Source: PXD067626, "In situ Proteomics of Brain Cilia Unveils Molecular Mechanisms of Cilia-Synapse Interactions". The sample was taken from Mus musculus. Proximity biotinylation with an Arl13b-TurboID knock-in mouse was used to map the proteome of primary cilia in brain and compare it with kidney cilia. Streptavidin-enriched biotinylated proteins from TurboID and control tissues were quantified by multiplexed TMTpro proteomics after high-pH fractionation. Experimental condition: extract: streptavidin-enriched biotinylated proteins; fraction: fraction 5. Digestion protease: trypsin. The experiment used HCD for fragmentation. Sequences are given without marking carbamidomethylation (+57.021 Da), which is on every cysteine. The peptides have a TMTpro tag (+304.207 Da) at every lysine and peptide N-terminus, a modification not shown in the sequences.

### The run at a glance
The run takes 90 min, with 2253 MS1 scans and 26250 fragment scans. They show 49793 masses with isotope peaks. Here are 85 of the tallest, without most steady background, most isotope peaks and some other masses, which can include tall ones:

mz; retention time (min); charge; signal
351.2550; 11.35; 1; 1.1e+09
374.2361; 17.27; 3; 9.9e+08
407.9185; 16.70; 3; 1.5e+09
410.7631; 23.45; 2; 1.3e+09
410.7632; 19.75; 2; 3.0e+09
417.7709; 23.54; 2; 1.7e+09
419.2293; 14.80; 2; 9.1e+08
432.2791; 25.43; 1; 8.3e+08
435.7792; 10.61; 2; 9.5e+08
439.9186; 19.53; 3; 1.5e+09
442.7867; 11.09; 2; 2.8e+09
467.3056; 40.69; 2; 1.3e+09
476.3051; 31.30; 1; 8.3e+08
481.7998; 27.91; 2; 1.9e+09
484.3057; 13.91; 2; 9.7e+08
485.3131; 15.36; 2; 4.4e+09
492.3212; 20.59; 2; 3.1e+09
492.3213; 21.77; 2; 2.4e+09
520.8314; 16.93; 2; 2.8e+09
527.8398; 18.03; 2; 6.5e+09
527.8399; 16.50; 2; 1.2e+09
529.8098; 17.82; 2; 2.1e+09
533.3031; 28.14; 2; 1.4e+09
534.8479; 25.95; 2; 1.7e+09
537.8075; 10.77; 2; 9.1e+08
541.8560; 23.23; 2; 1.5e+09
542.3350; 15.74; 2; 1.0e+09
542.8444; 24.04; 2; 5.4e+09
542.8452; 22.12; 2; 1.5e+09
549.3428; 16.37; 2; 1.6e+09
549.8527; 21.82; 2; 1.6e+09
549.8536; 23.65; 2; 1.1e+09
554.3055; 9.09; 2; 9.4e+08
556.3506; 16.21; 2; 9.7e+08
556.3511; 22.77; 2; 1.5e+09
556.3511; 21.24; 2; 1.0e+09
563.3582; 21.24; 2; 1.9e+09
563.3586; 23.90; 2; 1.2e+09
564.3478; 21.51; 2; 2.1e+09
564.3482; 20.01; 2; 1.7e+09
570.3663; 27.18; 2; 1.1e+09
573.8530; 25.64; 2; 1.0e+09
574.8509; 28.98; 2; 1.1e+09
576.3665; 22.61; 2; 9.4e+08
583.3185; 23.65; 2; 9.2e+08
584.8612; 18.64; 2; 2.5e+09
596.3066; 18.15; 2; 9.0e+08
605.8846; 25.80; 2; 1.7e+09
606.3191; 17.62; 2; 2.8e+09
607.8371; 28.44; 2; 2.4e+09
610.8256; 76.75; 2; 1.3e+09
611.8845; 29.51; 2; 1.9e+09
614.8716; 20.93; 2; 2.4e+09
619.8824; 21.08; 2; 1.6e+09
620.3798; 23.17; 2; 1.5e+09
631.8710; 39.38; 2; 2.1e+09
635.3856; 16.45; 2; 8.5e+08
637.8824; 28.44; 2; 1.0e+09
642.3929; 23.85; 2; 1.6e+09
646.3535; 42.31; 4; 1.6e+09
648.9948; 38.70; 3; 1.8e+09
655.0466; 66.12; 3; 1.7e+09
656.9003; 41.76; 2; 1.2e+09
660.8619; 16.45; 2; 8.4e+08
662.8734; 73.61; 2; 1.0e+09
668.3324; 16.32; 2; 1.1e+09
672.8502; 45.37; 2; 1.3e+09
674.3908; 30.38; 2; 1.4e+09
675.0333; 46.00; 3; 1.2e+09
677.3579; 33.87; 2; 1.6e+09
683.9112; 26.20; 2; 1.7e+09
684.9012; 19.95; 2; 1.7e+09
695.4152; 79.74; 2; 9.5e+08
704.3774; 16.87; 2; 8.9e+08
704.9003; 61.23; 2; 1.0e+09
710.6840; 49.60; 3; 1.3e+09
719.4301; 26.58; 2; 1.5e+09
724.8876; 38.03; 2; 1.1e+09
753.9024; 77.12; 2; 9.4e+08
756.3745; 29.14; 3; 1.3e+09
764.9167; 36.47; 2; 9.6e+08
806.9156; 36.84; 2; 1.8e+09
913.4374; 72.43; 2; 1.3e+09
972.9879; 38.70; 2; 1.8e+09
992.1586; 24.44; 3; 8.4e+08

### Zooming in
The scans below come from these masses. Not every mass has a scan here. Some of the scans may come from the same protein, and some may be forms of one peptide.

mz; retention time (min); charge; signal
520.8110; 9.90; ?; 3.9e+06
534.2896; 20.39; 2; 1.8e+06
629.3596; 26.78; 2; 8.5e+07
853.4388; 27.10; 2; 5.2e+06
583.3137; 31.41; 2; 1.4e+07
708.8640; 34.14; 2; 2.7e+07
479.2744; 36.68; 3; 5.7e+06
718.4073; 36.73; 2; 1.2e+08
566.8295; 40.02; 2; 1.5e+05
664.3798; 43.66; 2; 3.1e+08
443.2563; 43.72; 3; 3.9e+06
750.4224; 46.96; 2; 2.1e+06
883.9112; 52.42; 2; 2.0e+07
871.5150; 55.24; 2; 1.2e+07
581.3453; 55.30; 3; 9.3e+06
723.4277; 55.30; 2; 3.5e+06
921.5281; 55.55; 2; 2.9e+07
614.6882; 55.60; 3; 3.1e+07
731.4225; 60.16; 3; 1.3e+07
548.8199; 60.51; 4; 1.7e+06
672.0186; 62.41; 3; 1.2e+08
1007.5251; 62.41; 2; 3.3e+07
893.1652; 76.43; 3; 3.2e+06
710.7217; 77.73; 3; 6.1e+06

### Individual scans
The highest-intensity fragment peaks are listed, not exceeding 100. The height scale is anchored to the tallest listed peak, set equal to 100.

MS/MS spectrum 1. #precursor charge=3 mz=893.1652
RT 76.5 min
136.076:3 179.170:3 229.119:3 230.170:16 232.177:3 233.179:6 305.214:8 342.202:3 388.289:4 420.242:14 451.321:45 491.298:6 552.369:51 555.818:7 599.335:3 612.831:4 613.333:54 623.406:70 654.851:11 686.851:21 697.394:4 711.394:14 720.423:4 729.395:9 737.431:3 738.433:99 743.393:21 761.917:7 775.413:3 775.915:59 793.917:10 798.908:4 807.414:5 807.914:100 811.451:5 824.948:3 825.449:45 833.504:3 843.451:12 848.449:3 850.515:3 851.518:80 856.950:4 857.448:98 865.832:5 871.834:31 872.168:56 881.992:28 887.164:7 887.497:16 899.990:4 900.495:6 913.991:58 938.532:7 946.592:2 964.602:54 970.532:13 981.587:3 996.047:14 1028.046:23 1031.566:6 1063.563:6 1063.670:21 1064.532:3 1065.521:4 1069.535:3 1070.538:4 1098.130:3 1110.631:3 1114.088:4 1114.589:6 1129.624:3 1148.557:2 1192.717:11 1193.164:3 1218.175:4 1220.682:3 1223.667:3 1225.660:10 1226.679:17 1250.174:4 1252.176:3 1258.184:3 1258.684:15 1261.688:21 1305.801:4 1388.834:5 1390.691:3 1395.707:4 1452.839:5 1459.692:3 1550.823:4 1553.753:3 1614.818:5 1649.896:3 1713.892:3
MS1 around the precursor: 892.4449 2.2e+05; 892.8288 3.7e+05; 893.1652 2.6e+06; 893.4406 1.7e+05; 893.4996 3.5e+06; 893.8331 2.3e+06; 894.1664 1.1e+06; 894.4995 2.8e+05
ID: DKEEDM(ox)LEVLLDATK (confidence 0.99)
Identified fragments:
m/z 807.914: b8 2+
m/z 738.433: y4
m/z 857.448: b9 2+
m/z 851.518: y5
m/z 623.406: y3
m/z 775.915: y11-NH3 2+
m/z 913.991: b10 2+
m/z 872.168: precursor-CH4SO 3+ isotope
m/z 964.602: y6
m/z 613.333: b5 2+
m/z 552.369: y2
m/z 451.321: y1
m/z 871.834: precursor-CH4SO 3+
m/z 1028.046: b12 2+
m/z 686.851: b6 2+
m/z 743.393: b7 2+
m/z 1063.670: y7
m/z 887.497: precursor-NH3 3+
m/z 420.242: b1
m/z 970.532: b11 2+
m/z 1192.717: y8
m/z 1225.660: b5
m/z 305.214: cleaved tag
m/z 555.818: b4 2+
m/z 887.164: precursor-H2O 3+
m/z 491.298: b3 2+
m/z 1114.589: b14 2+ isotope
m/z 1063.563: b13 2+
m/z 1388.834: y10-CH4SO
m/z 1614.818: b8
m/z 1452.839: y10
m/z 798.908: b8-H2O 2+
m/z 1550.823: y11-NH3
m/z 720.423: y4-H2O
m/z 1305.801: y9
m/z 1114.088: b14 2+
m/z 342.202: int LEV
m/z 833.504: y5-H2O
m/z 981.587: b3
m/z 848.449: b9-H2O 2+
m/z 1110.631: b4
m/z 1713.892: b9
m/z 1129.624: y14 2+
m/z 229.119: int EV
m/z 1649.896: b9-CH4SO
m/z 946.592: y6-H2O

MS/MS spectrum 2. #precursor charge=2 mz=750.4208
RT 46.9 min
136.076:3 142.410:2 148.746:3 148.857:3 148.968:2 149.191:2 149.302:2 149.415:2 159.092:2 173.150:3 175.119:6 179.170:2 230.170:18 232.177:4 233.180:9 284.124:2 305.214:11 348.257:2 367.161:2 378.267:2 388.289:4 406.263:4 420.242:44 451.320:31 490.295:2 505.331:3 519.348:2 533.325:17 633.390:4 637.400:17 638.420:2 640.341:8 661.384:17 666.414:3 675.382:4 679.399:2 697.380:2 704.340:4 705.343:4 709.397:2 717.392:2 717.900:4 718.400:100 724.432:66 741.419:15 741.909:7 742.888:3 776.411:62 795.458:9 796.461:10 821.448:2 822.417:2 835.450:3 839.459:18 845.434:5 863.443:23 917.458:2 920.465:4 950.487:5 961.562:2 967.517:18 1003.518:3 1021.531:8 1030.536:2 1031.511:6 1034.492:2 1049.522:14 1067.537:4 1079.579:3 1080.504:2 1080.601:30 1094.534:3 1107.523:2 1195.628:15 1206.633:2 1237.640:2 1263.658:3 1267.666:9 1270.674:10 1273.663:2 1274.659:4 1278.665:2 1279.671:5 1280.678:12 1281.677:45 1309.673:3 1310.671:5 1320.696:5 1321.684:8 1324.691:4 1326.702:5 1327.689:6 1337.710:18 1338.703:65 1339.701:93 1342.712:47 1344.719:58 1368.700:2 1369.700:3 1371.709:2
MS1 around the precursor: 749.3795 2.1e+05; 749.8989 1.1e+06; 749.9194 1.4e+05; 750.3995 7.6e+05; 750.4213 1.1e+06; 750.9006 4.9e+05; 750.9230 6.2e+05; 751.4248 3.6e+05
ID: DIQDSWK (confidence 0.99)
Identified fragments:
m/z 724.432: y3
m/z 776.411: b4
m/z 420.242: b1
m/z 451.320: y1
m/z 1080.601: y6
m/z 863.443: b5
m/z 967.517: y5
m/z 839.459: y4
m/z 533.325: b2
m/z 637.400: y2
m/z 661.384: b3
m/z 741.419: precursor-H2O 2+
m/z 1049.522: b6
m/z 305.214: cleaved tag
m/z 1021.531: a6
m/z 741.909: precursor-NH3 2+
m/z 1031.511: b6-H2O
m/z 845.434: b5-H2O
m/z 950.487: y5-NH3
m/z 633.390: a3
m/z 505.331: a2
m/z 835.450: a5
m/z 821.448: y4-H2O
m/z 159.092: Imm-W

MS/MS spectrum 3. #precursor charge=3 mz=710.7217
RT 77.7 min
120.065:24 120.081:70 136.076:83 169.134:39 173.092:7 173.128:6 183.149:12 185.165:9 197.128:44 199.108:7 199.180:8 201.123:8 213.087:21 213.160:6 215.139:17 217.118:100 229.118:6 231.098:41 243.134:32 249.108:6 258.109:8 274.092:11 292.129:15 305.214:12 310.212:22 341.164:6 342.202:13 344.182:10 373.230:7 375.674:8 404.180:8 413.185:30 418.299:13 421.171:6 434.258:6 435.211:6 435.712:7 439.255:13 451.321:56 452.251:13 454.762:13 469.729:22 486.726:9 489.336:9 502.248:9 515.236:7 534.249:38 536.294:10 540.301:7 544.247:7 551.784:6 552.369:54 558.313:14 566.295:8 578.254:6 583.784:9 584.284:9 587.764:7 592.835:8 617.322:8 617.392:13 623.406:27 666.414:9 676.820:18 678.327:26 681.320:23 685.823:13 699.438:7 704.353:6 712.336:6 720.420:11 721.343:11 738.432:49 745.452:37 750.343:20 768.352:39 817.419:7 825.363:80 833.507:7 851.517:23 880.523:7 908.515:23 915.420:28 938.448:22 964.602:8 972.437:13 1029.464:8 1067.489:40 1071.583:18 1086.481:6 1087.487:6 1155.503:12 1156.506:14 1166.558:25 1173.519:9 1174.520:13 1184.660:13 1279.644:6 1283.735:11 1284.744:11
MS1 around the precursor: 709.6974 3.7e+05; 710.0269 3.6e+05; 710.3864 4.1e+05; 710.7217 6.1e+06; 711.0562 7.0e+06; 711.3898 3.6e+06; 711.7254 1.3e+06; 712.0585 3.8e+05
Compared with scan 1, the neutral mass is about 547.33 Da lighter. Recurring here: scan 1's y1, y2, y3, y4, y5 and y6. Shifted by that mass: that scan's b3 to 434.258 (b1 here), b5 to 678.327 (b3 here), b8 to 1067.489 (b6 here), b9 to 1166.558 (b7 here).
ID: EEDM(ox)LEVLLDATK (confidence 0.99)
Identified fragments:
m/z 825.363: b4
m/z 451.321: y1
m/z 552.369: y2
m/z 738.432: y4
m/z 1067.489: b6
m/z 623.406: y3
m/z 678.327: b3
m/z 1166.558: b7
m/z 851.517: y5
m/z 938.448: b5
m/z 342.202: int LEV
m/z 305.214: cleaved tag
m/z 720.420: y4-H2O
m/z 964.602: y6
m/z 833.507: y5-H2O
m/z 1279.644: b8
m/z 434.258: b1

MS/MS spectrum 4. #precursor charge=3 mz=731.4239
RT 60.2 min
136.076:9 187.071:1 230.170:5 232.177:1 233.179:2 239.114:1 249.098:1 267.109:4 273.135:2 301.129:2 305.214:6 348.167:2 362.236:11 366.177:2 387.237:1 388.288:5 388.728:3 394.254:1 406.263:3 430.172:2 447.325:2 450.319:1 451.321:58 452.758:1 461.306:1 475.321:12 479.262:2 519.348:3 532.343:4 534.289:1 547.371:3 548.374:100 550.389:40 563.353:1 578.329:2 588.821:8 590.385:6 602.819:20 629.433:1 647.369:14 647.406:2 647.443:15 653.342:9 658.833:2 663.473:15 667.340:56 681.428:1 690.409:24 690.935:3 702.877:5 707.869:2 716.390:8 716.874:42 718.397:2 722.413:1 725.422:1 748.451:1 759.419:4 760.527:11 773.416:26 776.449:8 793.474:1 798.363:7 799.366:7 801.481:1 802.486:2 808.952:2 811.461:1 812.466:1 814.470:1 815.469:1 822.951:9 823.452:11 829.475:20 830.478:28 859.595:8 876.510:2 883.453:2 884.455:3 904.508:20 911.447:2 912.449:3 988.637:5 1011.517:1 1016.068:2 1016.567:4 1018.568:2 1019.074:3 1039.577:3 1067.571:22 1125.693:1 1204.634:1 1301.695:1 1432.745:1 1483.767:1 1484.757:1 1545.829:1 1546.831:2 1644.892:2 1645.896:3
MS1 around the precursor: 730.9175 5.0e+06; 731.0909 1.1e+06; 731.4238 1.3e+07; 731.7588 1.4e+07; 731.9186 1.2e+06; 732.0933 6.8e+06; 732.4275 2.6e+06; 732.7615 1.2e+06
ID: TLAGEQYHEVLVPK (confidence 0.99)
Identified fragments:
m/z 548.374: y2
m/z 451.321: y1
m/z 667.340: b9 2+
m/z 716.874: b10 2+
m/z 773.416: b11 2+
m/z 1067.571: b7
m/z 602.819: b8 2+
m/z 904.508: b6
m/z 647.443: y3
m/z 760.527: y4
m/z 823.452: b12 2+ isotope
m/z 822.951: b12 2+
m/z 136.076: Imm-Y
m/z 859.595: y5
m/z 776.449: b5
m/z 305.214: cleaved tag
m/z 590.385: b3
m/z 988.637: y6
m/z 267.109: int HE
m/z 519.348: b2
m/z 1039.577: a7
m/z 406.263: b1
m/z 1645.896: b12 isotope
m/z 430.172: int YHE
m/z 273.135: int YH-CO
m/z 366.177: int HEV
m/z 301.129: int YH
m/z 876.510: a6
m/z 1644.892: b12
m/z 479.262: int HEVL
m/z 1546.831: b11 isotope
m/z 647.406: b4
m/z 658.833: b9-NH3 2+
m/z 348.167: int HEV-H2O
m/z 707.869: b10-H2O 2+
m/z 187.071: int GE
m/z 563.353: y7 2+
m/z 1545.829: b11
m/z 249.098: int HE-H2O
m/z 629.433: y3-H2O
m/z 239.114: int HE-CO
m/z 1432.745: b10
m/z 748.451: a5
m/z 1125.693: y7
m/z 1204.634: b8
m/z 725.422: precursor-H2O 3+

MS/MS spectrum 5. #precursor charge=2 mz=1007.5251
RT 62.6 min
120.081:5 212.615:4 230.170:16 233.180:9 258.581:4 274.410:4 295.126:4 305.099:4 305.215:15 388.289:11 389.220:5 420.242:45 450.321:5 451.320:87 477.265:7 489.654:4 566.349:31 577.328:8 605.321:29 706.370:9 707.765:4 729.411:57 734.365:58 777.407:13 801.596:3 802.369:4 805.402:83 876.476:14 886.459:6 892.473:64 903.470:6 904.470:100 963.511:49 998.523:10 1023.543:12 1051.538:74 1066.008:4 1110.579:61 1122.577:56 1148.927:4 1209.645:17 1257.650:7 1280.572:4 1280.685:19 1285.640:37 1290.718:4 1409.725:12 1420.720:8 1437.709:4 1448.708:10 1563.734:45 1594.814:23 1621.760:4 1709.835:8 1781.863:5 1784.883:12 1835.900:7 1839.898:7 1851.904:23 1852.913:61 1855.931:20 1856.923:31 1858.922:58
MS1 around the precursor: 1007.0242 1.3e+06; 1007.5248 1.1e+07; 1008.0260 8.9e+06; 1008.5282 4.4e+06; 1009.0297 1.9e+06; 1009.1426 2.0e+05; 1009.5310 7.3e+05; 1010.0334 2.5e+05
ID: DGQEAVFAYYDK (confidence 0.99)
Identified fragments:
m/z 904.470: b6
m/z 451.320: y1
m/z 805.402: b5
m/z 1051.538: b7
m/z 892.473: y4
m/z 1110.579: y6
m/z 734.365: b4
m/z 729.411: y3
m/z 1122.577: b8
m/z 963.511: y5
m/z 420.242: b1
m/z 1563.734: b11
m/z 1285.640: b9
m/z 566.349: y2
m/z 605.321: b3
m/z 1594.814: y11
m/z 1280.685: y8
m/z 1209.645: y7
m/z 305.215: cleaved tag
m/z 876.476: a6
m/z 777.407: a5
m/z 1023.543: a7
m/z 1409.725: y9
m/z 1448.708: b10
m/z 998.523: precursor-H2O 2+
m/z 706.370: a4
m/z 577.328: a3
m/z 1257.650: a9
m/z 477.265: b2
m/z 886.459: b6-H2O
m/z 389.220: int AVFA
m/z 120.081: Imm-F

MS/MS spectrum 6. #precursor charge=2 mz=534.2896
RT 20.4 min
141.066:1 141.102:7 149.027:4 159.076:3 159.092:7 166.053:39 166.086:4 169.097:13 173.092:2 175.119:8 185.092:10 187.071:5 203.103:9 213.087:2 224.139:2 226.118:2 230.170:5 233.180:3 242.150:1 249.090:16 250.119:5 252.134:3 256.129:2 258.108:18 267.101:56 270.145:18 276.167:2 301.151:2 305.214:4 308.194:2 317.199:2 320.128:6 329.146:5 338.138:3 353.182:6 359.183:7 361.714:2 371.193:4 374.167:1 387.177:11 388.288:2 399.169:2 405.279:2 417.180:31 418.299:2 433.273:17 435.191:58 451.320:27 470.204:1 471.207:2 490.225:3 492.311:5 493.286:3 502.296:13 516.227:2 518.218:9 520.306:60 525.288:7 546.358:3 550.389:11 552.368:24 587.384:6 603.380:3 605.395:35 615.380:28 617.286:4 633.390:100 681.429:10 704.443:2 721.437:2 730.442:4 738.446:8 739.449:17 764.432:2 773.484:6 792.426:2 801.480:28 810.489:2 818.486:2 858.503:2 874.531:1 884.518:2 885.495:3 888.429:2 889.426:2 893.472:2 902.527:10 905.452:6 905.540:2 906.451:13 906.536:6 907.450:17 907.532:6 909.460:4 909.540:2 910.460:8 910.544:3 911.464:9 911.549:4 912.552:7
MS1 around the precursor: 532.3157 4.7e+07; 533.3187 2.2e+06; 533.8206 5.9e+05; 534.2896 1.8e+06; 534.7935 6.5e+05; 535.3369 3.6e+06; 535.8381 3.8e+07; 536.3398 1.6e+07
ID: QSIPATM(ox) (confidence 0.99)
Identified fragments:
m/z 633.390: b3
m/z 520.306: b2
m/z 435.191: y4
m/z 267.101: y2
m/z 166.053: y1
m/z 605.395: a3
m/z 417.180: y4-H2O
m/z 801.480: b5
m/z 615.380: b3-H2O
m/z 270.145: int PAT
m/z 433.273: b1
m/z 249.090: y2-H2O
m/z 169.097: int PA
m/z 502.296: b2-H2O
m/z 902.527: b6
m/z 203.103: y2-CH4SO
m/z 525.288: precursor-H2O 2+
m/z 141.102: int PA-CO
m/z 320.128: y3-H2O
m/z 773.484: a5
m/z 492.311: a2
m/z 730.442: b4
m/z 305.214: cleaved tag
m/z 371.193: y4-CH4SO
m/z 338.138: y3
m/z 252.134: int PAT-H2O
m/z 885.495: b6-NH3
m/z 884.518: b6-H2O
m/z 173.092: int AT
m/z 405.279: a1
m/z 874.531: a6

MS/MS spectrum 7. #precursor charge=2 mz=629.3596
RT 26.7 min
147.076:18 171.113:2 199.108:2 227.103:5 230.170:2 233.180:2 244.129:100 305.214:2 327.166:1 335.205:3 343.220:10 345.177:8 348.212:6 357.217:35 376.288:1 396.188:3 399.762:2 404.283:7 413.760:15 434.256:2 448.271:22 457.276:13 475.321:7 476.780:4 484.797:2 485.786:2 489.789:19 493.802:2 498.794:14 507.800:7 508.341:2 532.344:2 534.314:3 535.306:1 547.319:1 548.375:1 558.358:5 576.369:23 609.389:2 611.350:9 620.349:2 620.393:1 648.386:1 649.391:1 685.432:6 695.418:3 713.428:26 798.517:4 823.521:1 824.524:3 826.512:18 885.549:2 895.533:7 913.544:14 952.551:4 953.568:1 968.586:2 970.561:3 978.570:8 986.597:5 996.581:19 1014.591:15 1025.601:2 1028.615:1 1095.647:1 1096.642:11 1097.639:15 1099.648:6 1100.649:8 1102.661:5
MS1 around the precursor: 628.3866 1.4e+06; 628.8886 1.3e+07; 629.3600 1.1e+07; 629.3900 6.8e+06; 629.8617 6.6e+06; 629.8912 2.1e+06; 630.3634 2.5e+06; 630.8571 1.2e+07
ID: VATHLSTPQ (confidence 0.99)
Identified fragments:
m/z 244.129: y2
m/z 357.217: b4 2+
m/z 713.428: b4
m/z 576.369: b3
m/z 448.271: b6-H2O 2+
m/z 996.581: b7-H2O
m/z 147.076: y1
m/z 826.512: b5
m/z 413.760: b5 2+
m/z 1014.591: b7
m/z 913.544: b6
m/z 498.794: b7-H2O 2+
m/z 457.276: b6 2+
m/z 345.177: y3
m/z 895.533: b6-H2O
m/z 507.800: b7 2+
m/z 475.321: b2
m/z 404.283: b1
m/z 348.212: b4-H2O 2+
m/z 685.432: a4
m/z 227.103: y2-NH3
m/z 986.597: a7
m/z 558.358: b3-H2O
m/z 798.517: a5
m/z 695.418: b4-H2O
m/z 199.108: int TP
m/z 885.549: a6
m/z 620.349: precursor-H2O 2+
m/z 305.214: cleaved tag
m/z 171.113: int TP-CO
m/z 376.288: a1
m/z 547.319: b8-H2O 2+
m/z 327.166: y3-H2O
m/z 548.375: a3

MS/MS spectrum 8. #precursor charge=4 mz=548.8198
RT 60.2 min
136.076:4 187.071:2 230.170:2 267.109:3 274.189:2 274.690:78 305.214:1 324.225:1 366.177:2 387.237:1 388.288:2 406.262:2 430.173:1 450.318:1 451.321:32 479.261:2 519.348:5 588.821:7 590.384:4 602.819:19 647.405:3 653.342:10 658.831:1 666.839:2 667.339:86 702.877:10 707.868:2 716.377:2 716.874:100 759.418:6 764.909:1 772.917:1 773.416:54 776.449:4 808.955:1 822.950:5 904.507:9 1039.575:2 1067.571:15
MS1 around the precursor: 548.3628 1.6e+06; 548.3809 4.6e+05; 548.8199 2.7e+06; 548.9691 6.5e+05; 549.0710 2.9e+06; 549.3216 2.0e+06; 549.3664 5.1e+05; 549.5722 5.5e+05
The same neutral mass as scan 4, in a different charge state and at about the same time. The peaks in common include that scan's b6, b7, b8 2+, b9 2+, b10 2+, b11 2+, b12 2+ and y1.
ID: TLAGEQYHEVLVPK (confidence 0.99)
Identified fragments:
m/z 716.874: b10 2+
m/z 667.339: b9 2+
m/z 274.690: y2 2+
m/z 773.416: b11 2+
m/z 451.321: y1
m/z 602.819: b8 2+
m/z 1067.571: b7
m/z 904.507: b6
m/z 822.950: b12 2+
m/z 519.348: b2
m/z 590.384: b3
m/z 776.449: b5
m/z 136.076: Imm-Y
m/z 267.109: int HE
m/z 647.405: b4
m/z 406.262: b1
m/z 1039.575: a7
m/z 366.177: int HEV
m/z 707.868: b10-H2O 2+
m/z 479.261: int HEVL
m/z 187.071: int GE
m/z 305.214: cleaved tag
m/z 658.831: b9-NH3 2+
m/z 764.909: b11-NH3 2+
m/z 324.225: y3 2+
m/z 430.173: int YHE

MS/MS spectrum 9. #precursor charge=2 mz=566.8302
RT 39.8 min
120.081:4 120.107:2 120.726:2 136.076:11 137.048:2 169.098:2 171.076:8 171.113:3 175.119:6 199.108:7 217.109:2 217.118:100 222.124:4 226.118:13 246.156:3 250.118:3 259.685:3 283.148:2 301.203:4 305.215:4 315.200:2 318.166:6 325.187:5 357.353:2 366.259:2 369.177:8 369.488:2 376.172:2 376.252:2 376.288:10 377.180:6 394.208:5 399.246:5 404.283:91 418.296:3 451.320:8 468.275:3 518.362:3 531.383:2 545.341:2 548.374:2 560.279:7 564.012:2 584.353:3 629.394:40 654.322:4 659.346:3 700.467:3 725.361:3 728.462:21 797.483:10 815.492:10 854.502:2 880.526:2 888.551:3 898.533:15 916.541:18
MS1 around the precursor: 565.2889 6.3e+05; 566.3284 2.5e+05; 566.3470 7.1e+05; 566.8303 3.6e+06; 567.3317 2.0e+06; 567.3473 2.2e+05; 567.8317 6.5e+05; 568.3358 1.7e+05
ID: VPQVSTPT (confidence 0.95)
Identified fragments:
m/z 217.118: y2
m/z 404.283: b1
m/z 629.394: b3
m/z 728.462: b4
m/z 916.541: b6
m/z 898.533: b6-H2O
m/z 226.118: int PQ
m/z 797.483: b5-H2O
m/z 815.492: b5
m/z 376.288: a1
m/z 199.108: y2-H2O
m/z 318.166: y3
m/z 325.187: int PQV
m/z 305.215: cleaved tag
m/z 700.467: a4
m/z 888.551: a6

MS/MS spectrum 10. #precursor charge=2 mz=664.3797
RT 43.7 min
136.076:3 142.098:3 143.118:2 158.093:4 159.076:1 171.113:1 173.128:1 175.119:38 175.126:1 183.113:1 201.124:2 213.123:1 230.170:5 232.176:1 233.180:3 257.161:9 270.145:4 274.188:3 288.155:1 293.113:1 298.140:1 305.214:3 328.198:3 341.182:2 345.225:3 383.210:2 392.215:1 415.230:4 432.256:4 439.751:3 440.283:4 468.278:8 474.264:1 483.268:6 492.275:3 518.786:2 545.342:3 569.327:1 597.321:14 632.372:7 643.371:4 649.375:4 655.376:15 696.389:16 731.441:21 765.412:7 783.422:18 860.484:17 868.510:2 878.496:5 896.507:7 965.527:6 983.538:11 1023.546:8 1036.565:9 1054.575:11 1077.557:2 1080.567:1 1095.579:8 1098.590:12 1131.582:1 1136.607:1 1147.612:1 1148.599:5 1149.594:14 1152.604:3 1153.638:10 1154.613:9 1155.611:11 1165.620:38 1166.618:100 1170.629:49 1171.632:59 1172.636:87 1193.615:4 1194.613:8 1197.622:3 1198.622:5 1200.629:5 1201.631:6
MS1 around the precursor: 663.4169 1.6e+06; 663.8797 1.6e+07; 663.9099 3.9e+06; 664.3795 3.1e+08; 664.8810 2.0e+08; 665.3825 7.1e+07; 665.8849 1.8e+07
ID: YEVSISAVR (confidence 0.99)
Identified fragments:
m/z 175.119: y1
m/z 731.441: y7
m/z 783.422: b4
m/z 860.484: y8
m/z 696.389: b3
m/z 655.376: precursor-H2O 2+
m/z 597.321: b2
m/z 983.538: b6
m/z 1054.575: b7
m/z 1153.638: b8
m/z 257.161: y2-NH3
m/z 1036.565: b7-H2O
m/z 468.278: b1
m/z 896.507: b5
m/z 632.372: y6
m/z 765.412: b4-H2O
m/z 965.527: b6-H2O
m/z 878.496: b5-H2O
m/z 158.093: y1-NH3
m/z 270.145: int SIS-H2O
m/z 432.256: y4
m/z 440.283: a1
m/z 415.230: y4-NH3
m/z 345.225: y3
m/z 274.188: y2
m/z 305.214: cleaved tag
m/z 328.198: y3-NH3
m/z 136.076: Imm-Y
m/z 545.342: y5
m/z 868.510: a5
m/z 288.155: int SIS
m/z 569.327: a2

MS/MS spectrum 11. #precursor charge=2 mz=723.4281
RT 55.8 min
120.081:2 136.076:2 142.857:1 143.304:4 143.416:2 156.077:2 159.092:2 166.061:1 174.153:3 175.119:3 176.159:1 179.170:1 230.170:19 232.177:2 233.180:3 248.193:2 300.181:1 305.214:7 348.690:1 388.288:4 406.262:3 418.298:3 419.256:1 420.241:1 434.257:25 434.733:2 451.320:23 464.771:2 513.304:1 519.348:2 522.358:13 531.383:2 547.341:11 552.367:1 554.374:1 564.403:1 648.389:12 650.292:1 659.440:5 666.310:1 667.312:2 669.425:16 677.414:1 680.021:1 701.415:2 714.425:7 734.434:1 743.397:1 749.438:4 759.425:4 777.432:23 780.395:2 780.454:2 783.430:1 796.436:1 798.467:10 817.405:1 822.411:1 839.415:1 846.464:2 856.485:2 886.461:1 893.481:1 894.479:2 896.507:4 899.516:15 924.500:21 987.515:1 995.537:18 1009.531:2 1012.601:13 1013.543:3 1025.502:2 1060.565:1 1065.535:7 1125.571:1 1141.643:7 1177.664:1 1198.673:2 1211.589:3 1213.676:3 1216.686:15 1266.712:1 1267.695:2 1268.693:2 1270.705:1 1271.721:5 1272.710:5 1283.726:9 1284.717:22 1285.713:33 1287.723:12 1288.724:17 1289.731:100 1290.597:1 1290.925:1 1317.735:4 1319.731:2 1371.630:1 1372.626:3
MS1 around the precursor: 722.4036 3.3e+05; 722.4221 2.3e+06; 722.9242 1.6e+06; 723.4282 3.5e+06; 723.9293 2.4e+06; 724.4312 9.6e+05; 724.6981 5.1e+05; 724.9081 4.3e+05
ID: ELTEFAK (confidence 0.99)
Identified fragments:
m/z 434.257: b1
m/z 777.432: b4
m/z 451.320: y1
m/z 924.500: b5
m/z 995.537: b6
m/z 669.425: y3
m/z 899.516: y5
m/z 522.358: y2
m/z 1012.601: y6
m/z 648.389: b3
m/z 547.341: b2
m/z 798.467: y4
m/z 305.214: cleaved tag
m/z 714.425: precursor-H2O 2+
m/z 749.438: a4
m/z 896.507: a5
m/z 759.425: b4-H2O
m/z 406.262: a1
m/z 120.081: Imm-F
m/z 519.348: a2
m/z 780.454: y4-H2O

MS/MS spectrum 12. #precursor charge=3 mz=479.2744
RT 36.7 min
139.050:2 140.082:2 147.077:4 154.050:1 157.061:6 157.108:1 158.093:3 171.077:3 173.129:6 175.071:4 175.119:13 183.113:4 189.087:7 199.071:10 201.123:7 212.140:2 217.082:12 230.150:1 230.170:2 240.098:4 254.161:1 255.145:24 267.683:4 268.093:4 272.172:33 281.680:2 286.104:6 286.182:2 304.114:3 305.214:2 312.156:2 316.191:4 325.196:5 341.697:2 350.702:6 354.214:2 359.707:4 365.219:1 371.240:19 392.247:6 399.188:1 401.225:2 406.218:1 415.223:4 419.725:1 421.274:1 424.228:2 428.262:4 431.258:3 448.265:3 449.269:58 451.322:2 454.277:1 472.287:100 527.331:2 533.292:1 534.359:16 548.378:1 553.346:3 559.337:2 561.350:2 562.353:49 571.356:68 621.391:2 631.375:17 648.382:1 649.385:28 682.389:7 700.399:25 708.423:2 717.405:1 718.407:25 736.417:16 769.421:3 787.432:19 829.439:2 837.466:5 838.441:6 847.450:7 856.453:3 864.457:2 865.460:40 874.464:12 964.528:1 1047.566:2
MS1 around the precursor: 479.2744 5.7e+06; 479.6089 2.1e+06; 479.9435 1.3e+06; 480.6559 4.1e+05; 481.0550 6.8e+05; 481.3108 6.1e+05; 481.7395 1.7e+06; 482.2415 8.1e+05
ID: SGISSEVTVPR (confidence 0.99)
Identified fragments:
m/z 472.287: y4
m/z 571.356: y5
m/z 449.269: b2
m/z 562.353: b3
m/z 865.460: b6
m/z 272.172: y2
m/z 649.385: b4
m/z 718.407: b5-H2O
m/z 700.399: y6
m/z 255.145: y2-NH3
m/z 787.432: y7
m/z 371.240: y3
m/z 631.375: b4-H2O
m/z 534.359: a3
m/z 736.417: b5
m/z 175.119: y1
m/z 217.082: int SE
m/z 874.464: y8
m/z 199.071: int SE-H2O
m/z 201.123: int IS
m/z 682.389: y6-H2O
m/z 189.087: int SE-CO
m/z 847.450: b6-H2O
m/z 157.061: int SS-H2O
m/z 286.104: int SSE-H2O
m/z 350.702: y6 2+
m/z 392.247: b1
m/z 173.129: int IS-CO
m/z 837.466: a6
m/z 183.113: int IS-H2O
m/z 147.077: int SS-CO
m/z 175.071: int SS
m/z 304.114: int SSE
m/z 769.421: y7-H2O
m/z 553.346: y5-H2O
m/z 431.258: b2-H2O
m/z 856.453: y8-H2O
m/z 158.093: y1-NH3
m/z 708.423: a5
m/z 621.391: a4
m/z 1047.566: b8-H2O
m/z 286.182: y5 2+
m/z 341.697: y6-H2O 2+
m/z 305.214: cleaved tag
m/z 354.214: y3-NH3
m/z 454.277: y4-H2O
m/z 964.528: b7
m/z 421.274: a2
m/z 254.161: y2-H2O
m/z 157.108: y1-H2O

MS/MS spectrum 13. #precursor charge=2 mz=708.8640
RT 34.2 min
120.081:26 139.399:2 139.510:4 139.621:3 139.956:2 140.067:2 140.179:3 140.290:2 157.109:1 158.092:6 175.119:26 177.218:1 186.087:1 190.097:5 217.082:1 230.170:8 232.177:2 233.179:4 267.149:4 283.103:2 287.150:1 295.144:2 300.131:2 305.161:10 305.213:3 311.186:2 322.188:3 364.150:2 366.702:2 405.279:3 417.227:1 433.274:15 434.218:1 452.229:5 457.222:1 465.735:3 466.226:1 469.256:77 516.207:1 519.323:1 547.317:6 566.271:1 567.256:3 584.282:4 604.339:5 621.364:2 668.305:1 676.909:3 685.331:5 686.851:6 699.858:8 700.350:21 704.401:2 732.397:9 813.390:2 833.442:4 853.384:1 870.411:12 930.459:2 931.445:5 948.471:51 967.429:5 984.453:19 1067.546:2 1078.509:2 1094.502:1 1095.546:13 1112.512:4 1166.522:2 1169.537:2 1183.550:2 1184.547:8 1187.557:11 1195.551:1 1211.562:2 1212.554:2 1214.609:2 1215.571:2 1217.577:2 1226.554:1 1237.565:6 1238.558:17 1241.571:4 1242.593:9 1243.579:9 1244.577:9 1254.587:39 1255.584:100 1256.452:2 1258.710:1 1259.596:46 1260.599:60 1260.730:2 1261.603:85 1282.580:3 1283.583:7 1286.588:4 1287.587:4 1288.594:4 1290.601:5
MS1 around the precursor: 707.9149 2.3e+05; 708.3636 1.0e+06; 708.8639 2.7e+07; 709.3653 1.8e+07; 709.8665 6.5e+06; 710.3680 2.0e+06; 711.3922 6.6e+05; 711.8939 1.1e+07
ID: QNGQTDFFR (confidence 0.99)
Identified fragments:
m/z 469.256: y3
m/z 948.471: b6
m/z 175.119: y1
m/z 120.081: Imm-F
m/z 700.350: precursor-NH3 2+
m/z 984.453: y8
m/z 433.274: b1
m/z 1095.546: b7
m/z 870.411: y7
m/z 305.161: y2-NH3
m/z 732.397: b4
m/z 699.858: precursor-H2O 2+
m/z 547.317: b2
m/z 158.092: y1-NH3
m/z 452.229: y3-NH3
m/z 604.339: b3
m/z 931.445: b6-NH3
m/z 685.331: y5
m/z 967.429: y8-NH3
m/z 267.149: int FF-CO
m/z 833.442: b5
m/z 584.282: y4
m/z 305.213: cleaved tag
m/z 322.188: y2
m/z 405.279: a1
m/z 567.256: y4-NH3
m/z 704.401: a4
m/z 813.390: y6
m/z 930.459: b6-H2O
m/z 1067.546: a7
m/z 300.131: int NGQ
m/z 295.144: int FF
m/z 1078.509: b7-NH3
m/z 364.150: int TDF
m/z 668.305: y5-NH3
m/z 853.384: y7-NH3
m/z 519.323: a2
m/z 217.082: int TD
m/z 157.109: y1-H2O
m/z 186.087: int GQ
m/z 566.271: y4-H2O

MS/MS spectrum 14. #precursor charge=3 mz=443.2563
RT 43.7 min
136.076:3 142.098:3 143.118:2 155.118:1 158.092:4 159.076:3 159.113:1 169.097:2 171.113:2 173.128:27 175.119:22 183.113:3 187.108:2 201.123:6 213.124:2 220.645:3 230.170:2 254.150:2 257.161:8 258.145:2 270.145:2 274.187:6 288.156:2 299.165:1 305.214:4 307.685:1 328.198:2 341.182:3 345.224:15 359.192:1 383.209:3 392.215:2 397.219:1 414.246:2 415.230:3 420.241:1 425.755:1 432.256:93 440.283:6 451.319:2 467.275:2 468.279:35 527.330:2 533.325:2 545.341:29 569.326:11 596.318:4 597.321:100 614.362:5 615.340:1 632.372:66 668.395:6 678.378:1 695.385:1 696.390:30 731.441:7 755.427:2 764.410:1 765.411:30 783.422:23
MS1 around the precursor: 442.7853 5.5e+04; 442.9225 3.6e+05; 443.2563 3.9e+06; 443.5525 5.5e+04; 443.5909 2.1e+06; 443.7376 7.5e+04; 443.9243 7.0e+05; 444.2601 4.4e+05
The same neutral mass as scan 10, at another charge and at about the same time. The peaks in common include scan 10's b4, y1, y2, y3, y4, y5, y6 and y7.
ID: YEVSISAVR (confidence 0.99)
Identified fragments:
m/z 597.321: b2
m/z 432.256: y4
m/z 632.372: y6
m/z 468.279: b1
m/z 765.411: b4-H2O
m/z 696.390: b3
m/z 545.341: y5
m/z 173.128: int SI-CO
m/z 783.422: b4
m/z 175.119: y1
m/z 345.224: y3
m/z 569.326: a2
m/z 257.161: y2-NH3
m/z 731.441: y7
m/z 440.283: a1
m/z 201.123: int SI
m/z 274.187: y2
m/z 668.395: a3
m/z 614.362: y6-H2O
m/z 305.214: cleaved tag
m/z 158.092: y1-NH3
m/z 415.230: y4-NH3
m/z 136.076: Imm-Y
m/z 159.076: int SA
m/z 183.113: int SI-H2O
m/z 169.097: int VS-H2O
m/z 258.145: int SAV
m/z 328.198: y3-NH3
m/z 414.246: y4-H2O
m/z 143.118: int AV-CO
m/z 755.427: a4
m/z 187.108: int VS
m/z 288.156: int SIS
m/z 171.113: int AV
m/z 527.330: y5-H2O
m/z 270.145: int SIS-H2O
m/z 307.685: y6-H2O 2+
m/z 359.192: int SISA
m/z 159.113: int VS-CO
m/z 615.340: y6-NH3
m/z 678.378: b3-H2O

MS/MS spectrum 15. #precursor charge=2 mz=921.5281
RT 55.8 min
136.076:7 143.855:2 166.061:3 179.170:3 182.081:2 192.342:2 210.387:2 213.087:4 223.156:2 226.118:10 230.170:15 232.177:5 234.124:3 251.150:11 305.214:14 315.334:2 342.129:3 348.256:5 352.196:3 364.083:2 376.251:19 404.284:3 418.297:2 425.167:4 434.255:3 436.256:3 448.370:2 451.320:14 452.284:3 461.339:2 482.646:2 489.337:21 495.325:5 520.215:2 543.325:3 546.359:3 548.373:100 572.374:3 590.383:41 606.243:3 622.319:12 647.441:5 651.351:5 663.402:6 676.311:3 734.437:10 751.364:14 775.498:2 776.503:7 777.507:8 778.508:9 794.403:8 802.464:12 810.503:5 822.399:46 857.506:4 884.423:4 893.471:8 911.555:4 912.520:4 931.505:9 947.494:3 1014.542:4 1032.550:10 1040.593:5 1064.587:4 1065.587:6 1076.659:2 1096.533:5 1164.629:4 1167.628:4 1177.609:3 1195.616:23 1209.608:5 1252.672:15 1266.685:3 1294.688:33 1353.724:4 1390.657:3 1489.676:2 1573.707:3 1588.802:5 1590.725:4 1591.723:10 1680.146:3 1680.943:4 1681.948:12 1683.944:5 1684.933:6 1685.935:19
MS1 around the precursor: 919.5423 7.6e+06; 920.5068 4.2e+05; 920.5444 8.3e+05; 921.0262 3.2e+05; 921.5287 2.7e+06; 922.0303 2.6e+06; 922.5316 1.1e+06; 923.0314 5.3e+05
ID: ALTPDETYVPK (confidence 0.99)
Identified fragments:
m/z 548.373: y2
m/z 590.383: b3
m/z 1294.688: b9
m/z 1195.616: b8
m/z 489.337: b2
m/z 376.251: b1
m/z 1252.672: y8
m/z 451.320: y1
m/z 305.214: cleaved tag
m/z 802.464: b5
m/z 1032.550: b7
m/z 931.505: b6
m/z 136.076: Imm-Y
m/z 1040.593: y6
m/z 647.441: y3
m/z 810.503: y4
m/z 348.256: a1
m/z 911.555: y5
m/z 1014.542: b7-H2O
m/z 912.520: precursor-H2O 2+
m/z 1167.628: a8
m/z 213.087: int PD
m/z 1353.724: y9
m/z 572.374: b3-H2O
m/z 1266.685: a9
m/z 342.129: int PDE
m/z 1177.609: b8-H2O
m/z 606.243: int PDETY
m/z 461.339: a2

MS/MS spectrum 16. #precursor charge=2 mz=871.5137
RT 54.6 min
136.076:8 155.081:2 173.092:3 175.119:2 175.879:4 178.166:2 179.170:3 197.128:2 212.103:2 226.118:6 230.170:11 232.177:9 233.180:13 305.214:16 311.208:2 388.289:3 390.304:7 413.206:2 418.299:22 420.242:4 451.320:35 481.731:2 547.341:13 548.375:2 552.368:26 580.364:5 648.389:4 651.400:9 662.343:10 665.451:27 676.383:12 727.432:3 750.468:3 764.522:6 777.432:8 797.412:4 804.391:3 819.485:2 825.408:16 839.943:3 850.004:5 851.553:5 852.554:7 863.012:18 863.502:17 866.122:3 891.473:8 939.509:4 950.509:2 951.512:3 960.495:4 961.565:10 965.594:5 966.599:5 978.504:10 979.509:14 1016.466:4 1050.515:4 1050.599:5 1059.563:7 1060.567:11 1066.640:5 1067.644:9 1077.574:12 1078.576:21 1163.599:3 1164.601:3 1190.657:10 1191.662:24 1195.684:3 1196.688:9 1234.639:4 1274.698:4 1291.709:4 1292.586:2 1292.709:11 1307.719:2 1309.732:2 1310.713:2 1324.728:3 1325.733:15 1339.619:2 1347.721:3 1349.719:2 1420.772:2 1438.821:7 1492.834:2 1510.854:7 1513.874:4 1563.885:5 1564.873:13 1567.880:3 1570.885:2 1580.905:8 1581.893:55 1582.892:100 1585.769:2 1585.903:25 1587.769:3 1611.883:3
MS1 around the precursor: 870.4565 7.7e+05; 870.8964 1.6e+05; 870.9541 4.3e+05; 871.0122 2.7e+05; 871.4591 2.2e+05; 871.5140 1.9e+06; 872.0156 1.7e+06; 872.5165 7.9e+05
ID: LEETNSVLTK (confidence 0.99)
Identified fragments:
m/z 451.320: y1
m/z 665.451: y3
m/z 552.368: y2
m/z 418.299: b1
m/z 305.214: cleaved tag
m/z 547.341: b2
m/z 676.383: b3
m/z 1077.574: b7
m/z 1190.657: b8
m/z 978.504: b6
m/z 891.473: b5
m/z 777.432: b4
m/z 390.304: a1
m/z 1059.563: b7-H2O
m/z 764.522: y4
m/z 966.599: y6 isotope
m/z 1066.640: y7
m/z 851.553: y5
m/z 965.594: y6
m/z 960.495: b6-H2O
m/z 1291.709: b9
m/z 648.389: a3
m/z 1324.728: y9
m/z 1195.684: y8
m/z 951.512: a6 isotope
m/z 950.509: a6

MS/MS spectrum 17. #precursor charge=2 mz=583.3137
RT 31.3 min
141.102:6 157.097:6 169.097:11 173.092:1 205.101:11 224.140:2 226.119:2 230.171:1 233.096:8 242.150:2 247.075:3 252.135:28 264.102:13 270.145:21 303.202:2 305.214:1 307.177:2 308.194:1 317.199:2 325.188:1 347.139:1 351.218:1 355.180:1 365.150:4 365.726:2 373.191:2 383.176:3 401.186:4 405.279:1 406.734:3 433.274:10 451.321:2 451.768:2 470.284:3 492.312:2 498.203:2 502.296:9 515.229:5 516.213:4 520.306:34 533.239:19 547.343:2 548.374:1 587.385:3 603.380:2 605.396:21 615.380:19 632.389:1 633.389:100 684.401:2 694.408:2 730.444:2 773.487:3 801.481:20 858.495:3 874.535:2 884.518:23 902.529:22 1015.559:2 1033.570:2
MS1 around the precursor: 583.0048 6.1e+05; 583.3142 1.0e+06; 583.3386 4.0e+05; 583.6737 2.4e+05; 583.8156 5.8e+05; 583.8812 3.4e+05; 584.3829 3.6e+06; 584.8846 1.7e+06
Compared with scan 6, this peptide measures about 98.05 Da heavier. Shared peaks include that scan's b1, b2, b3, b4, b5 and b6. Shifted by that mass: scan 6's y1 to 264.102 (y2 here), y2 to 365.150 (y3 here), y4 to 533.239 (y5 here).
ID: QSIPATMN (confidence 0.99)
Identified fragments:
m/z 633.389: b3
m/z 520.306: b2
m/z 252.135: int PAT-H2O
m/z 884.518: b6-H2O
m/z 902.529: b6
m/z 270.145: int PAT
m/z 605.396: a3
m/z 801.481: b5
m/z 533.239: y5
m/z 615.380: b3-H2O
m/z 264.102: y2
m/z 169.097: int PA
m/z 205.101: int TM-CO
m/z 433.274: b1
m/z 502.296: b2-H2O
m/z 233.096: int TM
m/z 141.102: int PA-CO
m/z 515.229: y5-H2O
m/z 516.213: y5-NH3
m/z 401.186: int PATM
m/z 365.150: y3
m/z 773.487: a5
m/z 247.075: y2-NH3
m/z 1033.570: b7
m/z 492.312: a2
m/z 874.535: a6
m/z 730.444: b4
m/z 1015.559: b7-H2O
m/z 173.092: int AT
m/z 347.139: y3-H2O
m/z 305.214: cleaved tag
m/z 405.279: a1

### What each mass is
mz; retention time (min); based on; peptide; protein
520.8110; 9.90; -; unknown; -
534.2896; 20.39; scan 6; QSIPATM(ox); Tnr
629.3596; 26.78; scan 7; VATHLSTPQ; Tnr
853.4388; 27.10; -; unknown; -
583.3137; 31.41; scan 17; QSIPATMN; Tnr
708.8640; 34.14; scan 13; QNGQTDFFR; Tnr
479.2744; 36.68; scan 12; SGISSEVTVPR; Tnr
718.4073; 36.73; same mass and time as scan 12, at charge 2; SGISSEVTVPR; Tnr
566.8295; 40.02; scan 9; VPQVSTPT; ALB of Bos taurus, a contaminant
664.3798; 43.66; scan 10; YEVSISAVR; Tnr
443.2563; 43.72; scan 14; YEVSISAVR; Tnr
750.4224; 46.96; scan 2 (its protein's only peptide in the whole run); DIQDSWK; Naga (rests on one peptide)
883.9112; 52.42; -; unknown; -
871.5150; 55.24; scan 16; LEETNSVLTK; Rock1
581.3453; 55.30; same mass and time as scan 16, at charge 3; LEETNSVLTK; Rock1
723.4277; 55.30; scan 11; ELTEFAK; ALB of Bos taurus (or a close relative), a contaminant
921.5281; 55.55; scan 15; ALTPDETYVPK; ALB of Bos taurus, a contaminant
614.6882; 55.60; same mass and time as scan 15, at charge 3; ALTPDETYVPK; ALB of Bos taurus, a contaminant
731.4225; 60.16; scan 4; TLAGEQYHEVLVPK; Tnr
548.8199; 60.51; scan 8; TLAGEQYHEVLVPK; Tnr
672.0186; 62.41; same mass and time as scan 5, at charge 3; DGQEAVFAYYDK; Tnr
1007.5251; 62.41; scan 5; DGQEAVFAYYDK; Tnr
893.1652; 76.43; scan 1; DKEEDM(ox)LEVLLDATK; Tnr
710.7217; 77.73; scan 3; EEDM(ox)LEVLLDATK; Tnr

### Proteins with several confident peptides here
- Scans 1, 3, 4, 5, 6, 7, 8, 10, 12, 13, 14 and 17: 10 peptides of Tenascin-R (Tnr, Q8BYI9). These scans cover residues 411-419, 570-578, 630-643, 674-681, 724-734, 812-826, 1184-1192 and 1232-1243 of its 1358 residues.
- Scans 9, 11 and 15: 3 peptides of Albumin (ALB, P02769, Bos taurus), a common contaminant. These scans cover residues 69-75, 438-445 and 513-523 of its 607 residues. 1 of the peptides could also come from a close relative.